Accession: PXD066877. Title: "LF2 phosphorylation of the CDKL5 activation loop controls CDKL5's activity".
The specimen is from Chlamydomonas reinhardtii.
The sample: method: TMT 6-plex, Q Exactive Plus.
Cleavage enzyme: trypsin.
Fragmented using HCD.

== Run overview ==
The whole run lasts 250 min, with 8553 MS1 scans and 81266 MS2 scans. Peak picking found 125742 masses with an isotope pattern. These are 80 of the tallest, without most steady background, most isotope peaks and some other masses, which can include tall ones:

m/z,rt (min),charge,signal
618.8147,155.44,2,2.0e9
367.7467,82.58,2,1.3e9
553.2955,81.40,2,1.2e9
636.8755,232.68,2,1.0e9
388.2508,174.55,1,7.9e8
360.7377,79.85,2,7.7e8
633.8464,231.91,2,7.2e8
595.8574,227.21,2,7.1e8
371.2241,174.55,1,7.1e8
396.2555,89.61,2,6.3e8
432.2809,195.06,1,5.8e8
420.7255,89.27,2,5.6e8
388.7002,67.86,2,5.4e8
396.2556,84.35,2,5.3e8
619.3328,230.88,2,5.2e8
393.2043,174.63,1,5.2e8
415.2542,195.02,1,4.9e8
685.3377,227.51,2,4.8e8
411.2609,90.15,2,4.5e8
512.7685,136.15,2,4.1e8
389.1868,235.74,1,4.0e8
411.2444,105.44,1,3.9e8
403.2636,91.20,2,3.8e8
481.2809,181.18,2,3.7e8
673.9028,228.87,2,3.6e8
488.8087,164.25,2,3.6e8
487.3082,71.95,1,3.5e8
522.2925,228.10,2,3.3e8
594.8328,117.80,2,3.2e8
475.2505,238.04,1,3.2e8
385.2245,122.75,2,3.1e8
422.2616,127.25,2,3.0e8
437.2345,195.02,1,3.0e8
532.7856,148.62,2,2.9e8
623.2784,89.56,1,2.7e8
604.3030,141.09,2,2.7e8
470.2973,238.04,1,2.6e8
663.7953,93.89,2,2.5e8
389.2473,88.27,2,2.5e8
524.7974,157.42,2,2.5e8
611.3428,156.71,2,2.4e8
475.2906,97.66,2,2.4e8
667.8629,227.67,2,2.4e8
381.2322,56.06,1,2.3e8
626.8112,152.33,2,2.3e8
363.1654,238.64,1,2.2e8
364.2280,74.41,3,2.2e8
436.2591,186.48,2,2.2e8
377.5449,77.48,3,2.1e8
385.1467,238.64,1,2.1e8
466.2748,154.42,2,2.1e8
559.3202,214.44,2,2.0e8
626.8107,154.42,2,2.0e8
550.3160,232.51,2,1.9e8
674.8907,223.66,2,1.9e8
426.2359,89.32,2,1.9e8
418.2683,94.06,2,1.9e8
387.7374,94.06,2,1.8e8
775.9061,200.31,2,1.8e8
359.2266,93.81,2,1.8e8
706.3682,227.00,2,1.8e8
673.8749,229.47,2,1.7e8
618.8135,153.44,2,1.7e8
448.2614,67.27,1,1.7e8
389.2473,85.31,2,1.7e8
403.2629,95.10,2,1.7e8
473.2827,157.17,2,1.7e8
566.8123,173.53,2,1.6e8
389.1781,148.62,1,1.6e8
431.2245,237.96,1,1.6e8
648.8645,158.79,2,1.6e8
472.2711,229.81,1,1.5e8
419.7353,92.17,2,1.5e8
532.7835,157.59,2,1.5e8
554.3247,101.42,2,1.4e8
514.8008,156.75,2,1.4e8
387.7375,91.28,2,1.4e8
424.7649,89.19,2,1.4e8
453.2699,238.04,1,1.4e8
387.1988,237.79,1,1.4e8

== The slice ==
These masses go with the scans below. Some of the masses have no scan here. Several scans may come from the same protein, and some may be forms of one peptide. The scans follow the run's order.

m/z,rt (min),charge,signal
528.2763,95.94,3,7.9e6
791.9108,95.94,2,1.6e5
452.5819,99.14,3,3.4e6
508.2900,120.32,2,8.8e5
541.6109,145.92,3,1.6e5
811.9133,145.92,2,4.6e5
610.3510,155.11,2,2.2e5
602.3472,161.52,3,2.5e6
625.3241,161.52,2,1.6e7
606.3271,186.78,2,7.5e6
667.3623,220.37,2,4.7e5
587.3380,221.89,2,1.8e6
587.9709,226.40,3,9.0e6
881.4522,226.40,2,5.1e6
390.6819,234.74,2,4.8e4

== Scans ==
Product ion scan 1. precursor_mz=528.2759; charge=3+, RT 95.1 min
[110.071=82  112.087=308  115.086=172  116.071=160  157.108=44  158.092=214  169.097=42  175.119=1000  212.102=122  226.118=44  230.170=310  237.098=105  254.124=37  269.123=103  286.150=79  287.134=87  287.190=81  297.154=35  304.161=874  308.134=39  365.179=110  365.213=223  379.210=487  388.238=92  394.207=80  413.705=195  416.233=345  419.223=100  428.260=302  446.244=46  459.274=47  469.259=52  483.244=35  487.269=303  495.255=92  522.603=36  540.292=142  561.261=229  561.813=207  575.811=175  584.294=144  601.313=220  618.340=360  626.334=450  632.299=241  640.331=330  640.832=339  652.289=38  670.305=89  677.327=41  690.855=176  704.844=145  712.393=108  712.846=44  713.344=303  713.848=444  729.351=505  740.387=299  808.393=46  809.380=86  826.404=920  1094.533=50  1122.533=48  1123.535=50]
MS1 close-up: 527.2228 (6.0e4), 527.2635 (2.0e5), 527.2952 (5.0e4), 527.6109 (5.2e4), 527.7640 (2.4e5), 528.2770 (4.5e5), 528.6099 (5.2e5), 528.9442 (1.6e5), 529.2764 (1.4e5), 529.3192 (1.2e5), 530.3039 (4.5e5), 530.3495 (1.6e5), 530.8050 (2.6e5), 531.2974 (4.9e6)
Match: [+229.1629]-GEANRPPAGAEER, 99%
Fragment annotation: 112.087 R-NH3 immonium; 157.108 y1-H2O; 158.092 y1-NH3; 169.097 internal-PA; 175.119 y1; 226.118 internal-PAG; 230.170 tag ion; 286.150 y2-H2O; 287.134 y2-NH3; 287.190 b1; 297.154 internal-PAGA; 304.161 y2; 365.179 y7 2+; 379.210 b5 2+; 388.238 a2; 394.207 internal-PPAGA; 413.705 y8 2+; 416.233 b2; 419.223 b6-NH3 2+; 459.274 a3; 469.259 b3-H2O; 483.244 y9-NH3 2+; 487.269 b3; 522.603 precursor-NH3 3+; 540.292 b9 2+; 561.261 y5; 575.811 b10 2+; 584.294 y11 2+; 601.313 b4; 632.299 y6; 640.331 b11 2+; 640.832 b11 2+ 13C; 729.351 y7; 740.387 b5-NH3; 808.393 y8-H2O; 809.380 y8-NH3; 826.404 y8

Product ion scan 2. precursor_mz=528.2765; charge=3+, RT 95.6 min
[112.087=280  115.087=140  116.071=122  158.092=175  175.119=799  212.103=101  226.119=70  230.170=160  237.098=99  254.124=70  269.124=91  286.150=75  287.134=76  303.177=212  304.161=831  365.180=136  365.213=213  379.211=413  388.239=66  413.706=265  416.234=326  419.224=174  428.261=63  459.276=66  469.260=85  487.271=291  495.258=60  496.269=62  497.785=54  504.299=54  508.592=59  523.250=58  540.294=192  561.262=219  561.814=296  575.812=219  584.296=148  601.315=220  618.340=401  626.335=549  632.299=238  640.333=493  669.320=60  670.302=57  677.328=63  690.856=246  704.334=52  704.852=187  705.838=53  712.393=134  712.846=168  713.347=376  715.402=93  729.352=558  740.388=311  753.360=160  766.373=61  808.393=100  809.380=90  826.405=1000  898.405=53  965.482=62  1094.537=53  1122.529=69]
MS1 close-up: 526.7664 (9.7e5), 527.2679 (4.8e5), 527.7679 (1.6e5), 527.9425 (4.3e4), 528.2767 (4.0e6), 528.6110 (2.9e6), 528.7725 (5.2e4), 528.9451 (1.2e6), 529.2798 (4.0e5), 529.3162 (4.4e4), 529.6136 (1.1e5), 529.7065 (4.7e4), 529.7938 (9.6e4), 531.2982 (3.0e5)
The same precursor as scan 1. The peaks in common include scan 1's y2, y5, y6, y7, y7 2+, y8, y8 2+ and y11 2+.
Match: [+229.1629]-GEANRPPAGAEER, 99%
Fragment annotation: 112.087 R-NH3 immonium; 158.092 y1-NH3; 175.119 y1; 226.119 internal-PAG; 230.170 tag ion; 286.150 y2-H2O; 287.134 y2-NH3; 304.161 y2; 365.180 y7 2+; 379.211 b5 2+; 388.239 a2; 413.706 y8 2+; 416.234 b2; 419.224 b6-NH3 2+; 459.276 a3; 469.260 b3-H2O; 487.271 b3; 523.250 internal-PPAGAE; 540.294 b9 2+; 561.262 y5; 575.812 b10 2+; 584.296 y11 2+; 601.315 b4; 632.299 y6; 640.333 b11 2+; 704.852 b12 2+; 729.352 y7; 740.388 b5-NH3; 808.393 y8-H2O; 809.380 y8-NH3; 826.405 y8; 965.482 y9-NH3

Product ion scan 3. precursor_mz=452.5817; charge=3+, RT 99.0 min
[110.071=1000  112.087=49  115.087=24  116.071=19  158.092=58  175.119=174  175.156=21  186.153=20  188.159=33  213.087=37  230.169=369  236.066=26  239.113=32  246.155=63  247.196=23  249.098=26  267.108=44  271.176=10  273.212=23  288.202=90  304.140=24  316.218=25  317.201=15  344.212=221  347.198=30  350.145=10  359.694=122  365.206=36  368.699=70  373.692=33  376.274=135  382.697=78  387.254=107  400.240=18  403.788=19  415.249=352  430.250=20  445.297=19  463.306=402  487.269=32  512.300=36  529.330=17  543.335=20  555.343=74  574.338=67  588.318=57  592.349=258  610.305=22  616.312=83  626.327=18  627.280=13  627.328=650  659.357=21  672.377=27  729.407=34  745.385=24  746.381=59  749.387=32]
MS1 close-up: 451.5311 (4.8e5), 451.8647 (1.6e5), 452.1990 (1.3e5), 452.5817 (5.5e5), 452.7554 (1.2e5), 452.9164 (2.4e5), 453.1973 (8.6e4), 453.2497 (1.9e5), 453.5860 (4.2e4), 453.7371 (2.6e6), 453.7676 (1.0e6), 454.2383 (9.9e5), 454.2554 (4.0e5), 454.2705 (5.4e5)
Match: [+229.1629]-NAPDHESK[+229.1629], 99%
Fragment annotation: 110.071 H immonium; 213.087 internal-PD; 230.169 tag ion; 239.113 internal-HE-CO; 249.098 internal-HE-H2O; 267.108 internal-HE; 316.218 a1; 344.212 b1; 350.145 internal-PDH; 365.206 y4 2+; 373.692 b5-H2O 2+; 376.274 y1; 382.697 b5 2+; 387.254 a2; 415.249 b2; 445.297 y2-H2O; 463.306 y2; 512.300 b3; 574.338 y3-H2O; 592.349 y3; 610.305 b4-NH3; 627.328 b4; 729.407 y4; 746.381 b5-H2O

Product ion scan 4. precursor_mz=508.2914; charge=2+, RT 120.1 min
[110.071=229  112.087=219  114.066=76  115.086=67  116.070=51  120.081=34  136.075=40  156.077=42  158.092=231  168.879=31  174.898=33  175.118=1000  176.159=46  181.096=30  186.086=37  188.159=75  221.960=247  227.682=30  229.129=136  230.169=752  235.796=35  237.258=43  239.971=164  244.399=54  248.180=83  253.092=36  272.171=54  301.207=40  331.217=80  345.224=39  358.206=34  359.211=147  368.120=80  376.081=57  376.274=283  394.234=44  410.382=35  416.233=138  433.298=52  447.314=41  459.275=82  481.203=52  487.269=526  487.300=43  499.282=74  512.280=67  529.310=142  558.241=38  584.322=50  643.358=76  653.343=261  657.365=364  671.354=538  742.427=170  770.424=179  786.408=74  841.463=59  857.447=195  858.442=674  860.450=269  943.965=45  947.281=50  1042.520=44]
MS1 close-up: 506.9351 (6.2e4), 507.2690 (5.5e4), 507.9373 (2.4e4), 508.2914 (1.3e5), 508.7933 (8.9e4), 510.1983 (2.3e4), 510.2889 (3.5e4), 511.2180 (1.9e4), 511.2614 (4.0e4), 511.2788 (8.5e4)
Match: [+229.1629]-EGAPSVAR, 99%
Fragment annotation: 112.087 R-NH3 immonium; 158.092 y1-NH3; 175.118 y1; 229.129 y2-NH3; 230.169 tag ion; 331.217 a1; 345.224 y3; 359.211 b1; 416.233 b2; 459.275 a3; 487.269 b3; 499.282 precursor-H2O 2+; 512.280 y5-NH3; 529.310 y5; 584.322 b4; 643.358 a5; 653.343 b5-H2O; 657.365 y7; 671.354 b5; 742.427 a6; 770.424 b6; 841.463 b7

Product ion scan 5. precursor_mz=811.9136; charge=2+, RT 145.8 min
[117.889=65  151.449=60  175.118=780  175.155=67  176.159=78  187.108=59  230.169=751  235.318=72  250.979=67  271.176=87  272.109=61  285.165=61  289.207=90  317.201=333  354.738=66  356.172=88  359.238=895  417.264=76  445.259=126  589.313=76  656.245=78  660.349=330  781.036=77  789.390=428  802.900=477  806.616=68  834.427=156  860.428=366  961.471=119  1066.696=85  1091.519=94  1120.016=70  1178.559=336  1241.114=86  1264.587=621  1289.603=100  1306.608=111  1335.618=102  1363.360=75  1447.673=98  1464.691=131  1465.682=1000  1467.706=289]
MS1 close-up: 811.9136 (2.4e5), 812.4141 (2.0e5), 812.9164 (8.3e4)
Match: [+229.1629]-SQSGAEATTSDAIR, 99%
Fragment annotation: 175.118 y1; 230.169 tag ion; 271.176 y2-NH3; 289.207 a1; 317.201 b1; 359.238 y3; 417.264 a2; 445.259 b2; 589.313 b4; 660.349 b5; 789.390 b6; 802.900 precursor-H2O 2+; 834.427 y8; 860.428 b7; 961.471 b8; 1091.519 y11; 1178.559 y12; 1264.587 b11; 1306.608 y13; 1335.618 b12

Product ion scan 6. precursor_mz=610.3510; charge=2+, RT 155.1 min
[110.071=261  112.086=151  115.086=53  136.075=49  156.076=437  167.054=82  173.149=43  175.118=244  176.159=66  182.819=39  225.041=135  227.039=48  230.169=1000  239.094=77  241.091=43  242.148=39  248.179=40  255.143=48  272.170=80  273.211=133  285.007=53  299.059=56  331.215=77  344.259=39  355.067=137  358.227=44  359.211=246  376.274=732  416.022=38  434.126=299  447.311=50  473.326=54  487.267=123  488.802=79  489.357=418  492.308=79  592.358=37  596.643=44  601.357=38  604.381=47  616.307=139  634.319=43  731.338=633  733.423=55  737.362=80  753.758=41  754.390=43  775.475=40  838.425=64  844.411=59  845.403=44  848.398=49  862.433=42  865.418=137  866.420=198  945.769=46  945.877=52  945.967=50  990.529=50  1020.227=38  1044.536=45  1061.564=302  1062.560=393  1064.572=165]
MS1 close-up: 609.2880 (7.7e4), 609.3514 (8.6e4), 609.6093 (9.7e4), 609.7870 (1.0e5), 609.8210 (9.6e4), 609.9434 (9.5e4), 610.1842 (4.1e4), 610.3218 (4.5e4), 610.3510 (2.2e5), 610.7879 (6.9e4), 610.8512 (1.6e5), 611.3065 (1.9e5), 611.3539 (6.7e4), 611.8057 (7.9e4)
Match: [+229.1629]-GEAEDLK[+229.1629], 35%
Fragment annotation: 230.169 tag ion; 376.274 y1; 487.267 b3; 489.357 y2; 604.381 y3; 616.307 b4; 731.338 b5; 733.423 y4; 844.411 b6

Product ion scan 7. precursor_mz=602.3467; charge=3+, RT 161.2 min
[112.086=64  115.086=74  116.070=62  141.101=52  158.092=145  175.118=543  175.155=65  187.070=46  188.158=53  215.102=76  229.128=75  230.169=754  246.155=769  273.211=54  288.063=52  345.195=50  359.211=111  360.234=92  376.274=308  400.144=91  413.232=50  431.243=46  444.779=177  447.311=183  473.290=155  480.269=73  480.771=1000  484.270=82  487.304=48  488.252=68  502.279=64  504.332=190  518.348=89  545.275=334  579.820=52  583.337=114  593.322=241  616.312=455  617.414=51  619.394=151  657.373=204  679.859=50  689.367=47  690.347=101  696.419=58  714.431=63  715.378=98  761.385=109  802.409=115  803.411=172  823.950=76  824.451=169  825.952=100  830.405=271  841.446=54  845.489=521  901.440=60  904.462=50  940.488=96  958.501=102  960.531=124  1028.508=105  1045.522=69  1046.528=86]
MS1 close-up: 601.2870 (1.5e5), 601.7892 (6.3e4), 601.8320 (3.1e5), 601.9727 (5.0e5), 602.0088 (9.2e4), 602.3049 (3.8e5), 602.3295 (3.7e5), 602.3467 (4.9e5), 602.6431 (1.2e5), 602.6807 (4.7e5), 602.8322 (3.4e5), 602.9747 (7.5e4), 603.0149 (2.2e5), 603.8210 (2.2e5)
Match: [+229.1629]-EEK[+229.1629]DPETAAK[+229.1629], 99%
Fragment annotation: 230.169 tag ion; 359.211 b1; 376.274 y1; 447.311 y2; 480.771 b4 2+; 488.252 b2; 518.348 y3; 619.394 y4; 679.859 b8 2+; 715.378 b9 2+; 845.489 y6; 960.531 b4

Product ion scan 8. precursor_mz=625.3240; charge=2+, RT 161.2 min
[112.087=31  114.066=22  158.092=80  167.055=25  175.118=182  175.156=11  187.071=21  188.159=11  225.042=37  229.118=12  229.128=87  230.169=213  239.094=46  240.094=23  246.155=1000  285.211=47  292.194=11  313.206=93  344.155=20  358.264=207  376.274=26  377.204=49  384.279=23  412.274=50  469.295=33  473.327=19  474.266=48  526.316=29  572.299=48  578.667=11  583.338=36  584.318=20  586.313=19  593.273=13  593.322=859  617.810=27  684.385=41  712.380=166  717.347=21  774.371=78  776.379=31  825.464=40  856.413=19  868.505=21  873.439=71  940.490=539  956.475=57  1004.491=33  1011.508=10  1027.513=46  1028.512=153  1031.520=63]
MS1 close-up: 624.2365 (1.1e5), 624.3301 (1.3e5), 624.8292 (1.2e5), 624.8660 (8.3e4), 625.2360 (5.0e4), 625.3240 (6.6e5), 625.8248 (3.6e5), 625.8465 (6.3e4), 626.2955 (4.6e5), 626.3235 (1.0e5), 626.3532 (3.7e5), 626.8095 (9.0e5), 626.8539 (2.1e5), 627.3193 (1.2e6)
Match: [+229.1629]-M[+15.9949]VGGGELDAR, 99%
Fragment annotation: 112.087 R-NH3 immonium; 158.092 y1-NH3; 175.118 y1; 229.128 y2-NH3; 230.169 tag ion; 246.155 y2; 344.155 y3-NH3; 377.204 b1; 412.274 b2-CH4SO; 469.295 b3-CH4SO; 474.266 y4; 526.316 b4-CH4SO; 572.299 b4-H2O; 583.338 b5-CH4SO; 593.322 precursor-CH4SO 2+; 712.380 b6-CH4SO; 717.347 y7; 774.371 y8; 776.379 b6; 825.464 b7-CH4SO; 856.413 y9-NH3; 873.439 y9; 940.490 b8-CH4SO; 1004.491 b8

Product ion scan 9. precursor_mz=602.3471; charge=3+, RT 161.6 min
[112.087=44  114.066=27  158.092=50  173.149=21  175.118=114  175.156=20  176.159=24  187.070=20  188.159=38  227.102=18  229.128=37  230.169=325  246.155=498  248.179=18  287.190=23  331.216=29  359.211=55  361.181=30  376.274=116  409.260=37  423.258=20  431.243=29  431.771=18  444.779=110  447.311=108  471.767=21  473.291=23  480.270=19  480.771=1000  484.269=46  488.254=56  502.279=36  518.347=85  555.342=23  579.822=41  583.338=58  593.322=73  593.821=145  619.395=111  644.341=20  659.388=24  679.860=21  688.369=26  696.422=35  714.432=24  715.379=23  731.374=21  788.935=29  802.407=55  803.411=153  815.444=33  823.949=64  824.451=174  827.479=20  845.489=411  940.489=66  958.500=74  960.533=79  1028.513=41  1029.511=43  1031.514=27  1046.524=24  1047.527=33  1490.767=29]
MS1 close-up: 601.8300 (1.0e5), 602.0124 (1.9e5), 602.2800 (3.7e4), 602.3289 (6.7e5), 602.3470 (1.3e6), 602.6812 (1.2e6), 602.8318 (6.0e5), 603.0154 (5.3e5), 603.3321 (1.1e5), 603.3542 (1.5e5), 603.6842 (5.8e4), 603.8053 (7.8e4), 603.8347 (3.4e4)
The same precursor as scan 7 and at about the same time. Shared peaks include that scan's b4 2+, b8 2+, b9 2+, y1, y2, y3, y4 and y6.
Match: [+229.1629]-EEK[+229.1629]DPETAAK[+229.1629], 99%
Fragment annotation: 227.102 internal-PE; 230.169 tag ion; 331.216 a1; 359.211 b1; 376.274 y1; 423.258 b3 2+; 447.311 y2; 471.767 b4-H2O 2+; 473.291 internal-K[+229.1629]D; 480.771 b4 2+; 488.254 b2; 518.347 y3; 593.821 b6 2+; 619.395 y4; 644.341 b7 2+; 659.388 y8 2+; 679.860 b8 2+; 715.379 b9 2+; 827.479 y6-H2O; 845.489 y6; 960.533 b4

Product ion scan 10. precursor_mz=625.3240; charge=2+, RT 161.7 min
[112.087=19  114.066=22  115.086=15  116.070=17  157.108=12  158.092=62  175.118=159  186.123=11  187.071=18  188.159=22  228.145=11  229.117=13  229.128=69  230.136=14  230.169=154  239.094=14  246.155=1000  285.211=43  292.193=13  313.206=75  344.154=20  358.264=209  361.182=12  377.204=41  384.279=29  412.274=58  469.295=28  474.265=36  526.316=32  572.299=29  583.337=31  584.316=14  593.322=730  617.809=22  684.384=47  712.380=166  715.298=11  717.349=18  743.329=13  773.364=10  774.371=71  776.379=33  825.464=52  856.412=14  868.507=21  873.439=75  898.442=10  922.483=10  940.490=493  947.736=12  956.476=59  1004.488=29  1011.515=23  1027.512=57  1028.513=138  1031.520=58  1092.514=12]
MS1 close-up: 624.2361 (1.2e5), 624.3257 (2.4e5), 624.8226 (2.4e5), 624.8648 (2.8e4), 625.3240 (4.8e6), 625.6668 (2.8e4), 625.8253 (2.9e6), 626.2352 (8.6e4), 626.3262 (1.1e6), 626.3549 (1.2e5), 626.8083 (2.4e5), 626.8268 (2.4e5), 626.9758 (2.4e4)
Same precursor as scan 8. Shared peaks include that scan's b6, b8, y1, y2, y4, y7, y8 and y9.
Match: [+229.1629]-M[+15.9949]VGGGELDAR, 99%
Fragment annotation: 112.087 R-NH3 immonium; 157.108 y1-H2O; 158.092 y1-NH3; 175.118 y1; 228.145 y2-H2O; 229.128 y2-NH3; 230.169 tag ion; 246.155 y2; 344.154 y3-NH3; 361.182 y3; 377.204 b1; 412.274 b2-CH4SO; 469.295 b3-CH4SO; 474.265 y4; 526.316 b4-CH4SO; 572.299 b4-H2O; 583.337 b5-CH4SO; 593.322 precursor-CH4SO 2+; 712.380 b6-CH4SO; 717.349 y7; 774.371 y8; 776.379 b6; 825.464 b7-CH4SO; 856.412 y9-NH3; 873.439 y9; 940.490 b8-CH4SO; 1004.488 b8

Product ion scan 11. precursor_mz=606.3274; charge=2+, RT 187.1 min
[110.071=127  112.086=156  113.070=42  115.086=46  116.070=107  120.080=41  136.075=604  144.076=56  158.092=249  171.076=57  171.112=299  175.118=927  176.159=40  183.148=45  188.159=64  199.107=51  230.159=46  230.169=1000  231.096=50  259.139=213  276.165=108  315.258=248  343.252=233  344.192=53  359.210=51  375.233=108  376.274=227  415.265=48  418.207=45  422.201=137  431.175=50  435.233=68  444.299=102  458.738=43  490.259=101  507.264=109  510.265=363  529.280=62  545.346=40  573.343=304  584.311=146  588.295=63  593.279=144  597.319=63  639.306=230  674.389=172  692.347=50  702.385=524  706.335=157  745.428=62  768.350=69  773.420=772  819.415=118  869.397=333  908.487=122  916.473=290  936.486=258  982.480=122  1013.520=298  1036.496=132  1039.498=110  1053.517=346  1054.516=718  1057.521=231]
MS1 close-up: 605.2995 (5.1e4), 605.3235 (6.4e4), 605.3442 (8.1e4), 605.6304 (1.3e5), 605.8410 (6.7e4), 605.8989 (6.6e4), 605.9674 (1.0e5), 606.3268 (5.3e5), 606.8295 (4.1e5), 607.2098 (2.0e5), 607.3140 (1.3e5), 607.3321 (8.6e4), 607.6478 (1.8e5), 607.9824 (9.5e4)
Match: [+229.1629]-LTEEAYTR, 99%
Fragment annotation: 112.086 R-NH3 immonium; 136.075 Y immonium; 158.092 y1-NH3; 175.118 y1; 230.169 tag ion; 231.096 internal-TE; 259.139 y2-NH3; 276.165 y2; 315.258 a1; 343.252 b1; 422.201 y3-NH3; 431.175 internal-TEEA; 444.299 b2; 510.265 y4; 545.346 a3; 573.343 b3; 597.319 precursor-H2O 2+; 639.306 y5; 674.389 a4; 702.385 b4; 745.428 a5; 768.350 y6; 773.420 b5; 869.397 y7; 908.487 a6; 936.486 b6

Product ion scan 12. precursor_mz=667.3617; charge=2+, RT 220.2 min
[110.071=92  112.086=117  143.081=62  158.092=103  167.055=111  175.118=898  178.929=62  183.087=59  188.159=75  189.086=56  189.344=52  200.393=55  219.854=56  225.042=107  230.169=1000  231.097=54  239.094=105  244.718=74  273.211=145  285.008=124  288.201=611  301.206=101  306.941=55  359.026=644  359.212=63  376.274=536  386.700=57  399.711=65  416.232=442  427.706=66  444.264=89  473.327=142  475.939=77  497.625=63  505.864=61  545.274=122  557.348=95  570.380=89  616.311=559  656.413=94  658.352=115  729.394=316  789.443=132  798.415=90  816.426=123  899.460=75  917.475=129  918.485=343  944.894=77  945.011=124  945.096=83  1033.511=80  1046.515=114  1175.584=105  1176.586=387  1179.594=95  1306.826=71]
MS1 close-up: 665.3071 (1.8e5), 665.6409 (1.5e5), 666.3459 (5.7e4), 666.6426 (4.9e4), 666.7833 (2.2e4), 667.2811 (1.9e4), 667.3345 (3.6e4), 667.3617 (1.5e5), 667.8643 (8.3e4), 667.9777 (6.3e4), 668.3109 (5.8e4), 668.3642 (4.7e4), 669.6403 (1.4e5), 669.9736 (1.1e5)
Match: [+229.1629]-ADEALSTELR, 99%
Fragment annotation: 112.086 R-NH3 immonium; 158.092 y1-NH3; 175.118 y1; 189.086 internal-ST; 230.169 tag ion; 231.097 internal-TE; 273.211 a1; 288.201 y2; 301.206 b1; 416.232 b2; 545.274 b3; 616.311 b4; 658.352 precursor-H2O 2+; 729.394 b5; 789.443 y7; 798.415 b6-H2O; 816.426 b6; 899.460 b7-H2O; 917.475 b7; 918.485 y8; 1033.511 y9; 1046.515 b8

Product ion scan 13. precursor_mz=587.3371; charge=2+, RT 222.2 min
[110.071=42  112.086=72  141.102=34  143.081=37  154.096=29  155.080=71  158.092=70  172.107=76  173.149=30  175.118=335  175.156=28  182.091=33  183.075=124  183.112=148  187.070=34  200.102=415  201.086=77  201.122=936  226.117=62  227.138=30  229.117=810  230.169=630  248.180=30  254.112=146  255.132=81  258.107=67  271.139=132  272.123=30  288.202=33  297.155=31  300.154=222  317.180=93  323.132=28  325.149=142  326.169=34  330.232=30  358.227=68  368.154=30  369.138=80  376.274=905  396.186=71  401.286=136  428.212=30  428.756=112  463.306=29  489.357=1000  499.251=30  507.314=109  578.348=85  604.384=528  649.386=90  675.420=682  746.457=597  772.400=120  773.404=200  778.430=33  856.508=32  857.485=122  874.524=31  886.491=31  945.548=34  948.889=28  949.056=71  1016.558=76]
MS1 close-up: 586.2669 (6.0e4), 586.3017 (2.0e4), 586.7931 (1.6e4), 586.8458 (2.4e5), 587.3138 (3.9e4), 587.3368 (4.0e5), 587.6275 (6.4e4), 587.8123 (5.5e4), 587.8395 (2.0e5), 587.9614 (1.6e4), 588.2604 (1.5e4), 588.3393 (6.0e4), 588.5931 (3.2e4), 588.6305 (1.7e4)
Match: DLAQAADLK[+229.1629], 99%
Fragment annotation: 143.081 internal-AA; 172.107 internal-AQ-CO; 187.070 internal-AD; 200.102 internal-AQ; 201.122 a2; 229.117 b2; 230.169 tag ion; 258.107 internal-AAD; 271.139 internal-AQA; 300.154 b3; 376.274 y1; 428.212 b4; 428.756 y6-H2O 2+; 489.357 y2; 499.251 b5; 604.384 y3; 675.420 y4; 746.457 y5; 856.508 y6-H2O; 857.485 y6-NH3; 945.548 y7

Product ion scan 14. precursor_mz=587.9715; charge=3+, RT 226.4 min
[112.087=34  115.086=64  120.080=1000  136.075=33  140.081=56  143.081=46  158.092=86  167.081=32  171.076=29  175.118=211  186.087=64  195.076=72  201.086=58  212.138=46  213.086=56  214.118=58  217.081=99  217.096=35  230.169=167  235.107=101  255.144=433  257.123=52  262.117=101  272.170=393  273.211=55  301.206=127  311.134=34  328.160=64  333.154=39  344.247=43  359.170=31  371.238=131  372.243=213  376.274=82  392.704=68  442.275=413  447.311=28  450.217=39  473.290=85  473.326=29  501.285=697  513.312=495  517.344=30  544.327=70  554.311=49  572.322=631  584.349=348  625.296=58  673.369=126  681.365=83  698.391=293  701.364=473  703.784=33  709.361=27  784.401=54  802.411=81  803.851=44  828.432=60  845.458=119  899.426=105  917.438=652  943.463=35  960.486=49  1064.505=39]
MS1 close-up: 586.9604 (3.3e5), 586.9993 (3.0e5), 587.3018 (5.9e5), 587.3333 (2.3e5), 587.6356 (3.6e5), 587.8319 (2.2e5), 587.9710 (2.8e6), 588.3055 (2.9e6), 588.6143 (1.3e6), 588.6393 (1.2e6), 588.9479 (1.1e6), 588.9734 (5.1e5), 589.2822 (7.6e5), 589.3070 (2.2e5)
Match: [+229.1629]-AAEAETDFNAAAVPR, 99%
Fragment annotation: 112.087 R-NH3 immonium; 115.086 internal-AA-CO; 120.080 F immonium; 143.081 internal-AA; 158.092 y1-NH3; 175.118 y1; 186.087 internal-NA; 201.086 internal-AE; 214.118 internal-AAA; 217.081 internal-TD; 230.169 tag ion; 255.144 y2-NH3; 257.123 internal-NAA; 262.117 internal-FN; 272.170 y2; 273.211 a1; 301.206 b1; 328.160 internal-NAAA; 333.154 internal-FNA; 344.247 a2; 371.238 y3; 372.243 b2; 442.275 y4; 473.290 a3; 501.285 b3; 513.312 y5; 544.327 a4; 554.311 b4-H2O; 572.322 b4; 584.349 y6; 673.369 a5; 681.365 y7-NH3; 698.391 y7; 701.364 b5; 784.401 b6-H2O; 802.411 b6; 828.432 y8-NH3; 845.458 y8; 899.426 b7-H2O; 917.438 b7; 943.463 y9-NH3; 960.486 y9; 1064.505 b8

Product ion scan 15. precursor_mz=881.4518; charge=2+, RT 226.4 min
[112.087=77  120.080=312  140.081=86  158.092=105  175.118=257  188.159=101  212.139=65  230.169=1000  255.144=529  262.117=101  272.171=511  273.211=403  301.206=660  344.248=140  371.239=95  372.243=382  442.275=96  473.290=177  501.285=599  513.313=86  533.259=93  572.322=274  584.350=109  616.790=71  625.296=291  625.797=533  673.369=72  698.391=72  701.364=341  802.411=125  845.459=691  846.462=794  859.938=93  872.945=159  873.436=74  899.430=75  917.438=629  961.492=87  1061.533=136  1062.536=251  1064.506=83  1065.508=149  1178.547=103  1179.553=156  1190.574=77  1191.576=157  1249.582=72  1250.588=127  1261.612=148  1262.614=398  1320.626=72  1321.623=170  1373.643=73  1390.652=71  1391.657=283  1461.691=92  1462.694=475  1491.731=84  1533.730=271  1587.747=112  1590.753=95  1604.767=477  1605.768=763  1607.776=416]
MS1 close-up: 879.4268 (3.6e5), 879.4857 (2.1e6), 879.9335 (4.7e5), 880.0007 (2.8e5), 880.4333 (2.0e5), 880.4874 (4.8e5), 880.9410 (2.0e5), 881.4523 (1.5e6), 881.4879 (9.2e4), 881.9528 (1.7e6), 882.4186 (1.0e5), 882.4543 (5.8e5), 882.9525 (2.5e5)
Same neutral mass as scan 14, at another charge and at about the same time. The peaks in common include scan 14's y1, y2, y3, y4, y5, y6, y7 and y8.
Match: [+229.1629]-AAEAETDFNAAAVPR, 99%
Fragment annotation: 112.087 R-NH3 immonium; 120.080 F immonium; 158.092 y1-NH3; 175.118 y1; 230.169 tag ion; 255.144 y2-NH3; 262.117 internal-FN; 272.171 y2; 273.211 a1; 301.206 b1; 344.248 a2; 371.239 y3; 372.243 b2; 442.275 y4; 473.290 a3; 501.285 b3; 513.313 y5; 572.322 b4; 584.350 y6; 673.369 a5; 698.391 y7; 701.364 b5; 802.411 b6; 845.459 y8; 899.430 b7-H2O; 917.438 b7; 1061.533 y10; 1064.506 b8; 1178.547 b9; 1190.574 y11; 1249.582 b10; 1261.612 y12; 1320.626 b11; 1373.643 b12-H2O; 1390.652 y13; 1391.657 b12; 1461.691 y14

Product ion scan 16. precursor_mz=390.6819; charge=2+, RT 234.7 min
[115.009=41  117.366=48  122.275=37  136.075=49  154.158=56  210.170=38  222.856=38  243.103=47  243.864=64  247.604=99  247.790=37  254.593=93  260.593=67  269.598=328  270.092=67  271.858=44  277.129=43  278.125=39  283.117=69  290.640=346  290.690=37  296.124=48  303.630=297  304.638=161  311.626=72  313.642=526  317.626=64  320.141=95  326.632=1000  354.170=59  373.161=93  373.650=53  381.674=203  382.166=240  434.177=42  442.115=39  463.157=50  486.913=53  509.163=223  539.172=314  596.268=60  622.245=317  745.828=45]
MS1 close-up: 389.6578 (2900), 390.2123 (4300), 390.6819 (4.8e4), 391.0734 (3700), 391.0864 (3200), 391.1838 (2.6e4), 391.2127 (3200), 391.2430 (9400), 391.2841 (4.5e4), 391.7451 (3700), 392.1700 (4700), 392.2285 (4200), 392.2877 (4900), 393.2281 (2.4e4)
Match: unassigned

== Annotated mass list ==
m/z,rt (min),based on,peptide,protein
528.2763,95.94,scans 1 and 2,[+229.1629]-GEANRPPAGAEER,Uncharacterized protein (A0A2K3D8S7)
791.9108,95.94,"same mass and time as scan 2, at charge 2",[+229.1629]-GEANRPPAGAEER,Uncharacterized protein (A0A2K3D8S7)
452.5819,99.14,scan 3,[+229.1629]-NAPDHESK[+229.1629],Uncharacterized protein (A0A2K3D8S7)
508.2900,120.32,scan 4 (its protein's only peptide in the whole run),[+229.1629]-EGAPSVAR,non-specific serine/threonine protein kinase (A0A2K3CXV1) (rests on one peptide)
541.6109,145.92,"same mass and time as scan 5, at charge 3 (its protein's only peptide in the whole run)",[+229.1629]-SQSGAEATTSDAIR,N-acetyltransferase domain-containing protein (A0A2K3CY59) (rests on one peptide)
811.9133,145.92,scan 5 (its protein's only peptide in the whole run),[+229.1629]-SQSGAEATTSDAIR,N-acetyltransferase domain-containing protein (A0A2K3CY59) (rests on one peptide)
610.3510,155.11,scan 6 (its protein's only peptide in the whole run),[+229.1629]-GEAEDLK[+229.1629] (only a guess),"Uncharacterized protein (A8JC54), if the peptide is right (rests on one peptide)"
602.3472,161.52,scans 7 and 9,[+229.1629]-EEK[+229.1629]DPETAAK[+229.1629],protein-serine/threonine phosphatase (A0A2K3D4N8)
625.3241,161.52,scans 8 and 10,[+229.1629]-M[+15.9949]VGGGELDAR,Uncharacterized protein (A0A2K3D8S7)
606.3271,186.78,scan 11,[+229.1629]-LTEEAYTR,protein-serine/threonine phosphatase (A0A2K3D4N8)
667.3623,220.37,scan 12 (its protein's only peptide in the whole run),[+229.1629]-ADEALSTELR,U-box domain-containing protein (A0A2K3DAP7) (rests on one peptide)
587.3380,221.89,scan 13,DLAQAADLK[+229.1629],Uncharacterized protein (A0A2K3D8S7)
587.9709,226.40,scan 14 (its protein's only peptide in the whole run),[+229.1629]-AAEAETDFNAAAVPR,SAM domain-containing protein (A0A2K3D937) (rests on one peptide)
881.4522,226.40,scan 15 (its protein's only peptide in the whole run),[+229.1629]-AAEAETDFNAAAVPR,SAM domain-containing protein (A0A2K3D937) (rests on one peptide)
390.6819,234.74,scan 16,unlabelled,-

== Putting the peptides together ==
- Scans 1, 2, 3, 8, 10 and 13: 4 peptides of Uncharacterized protein (CHLRE_11g482001v5, A0A2K3D8S7). These scans cover residues 591-603, 707-716, 1078-1085 and 1089-1097 of its 1101 residues.
- Scans 7, 9 and 11: 2 peptides of protein-serine/threonine phosphatase (CHLRE_12g529150v5, A0A2K3D4N8). These scans cover residues 241-250 and 252-259 of its 273 residues.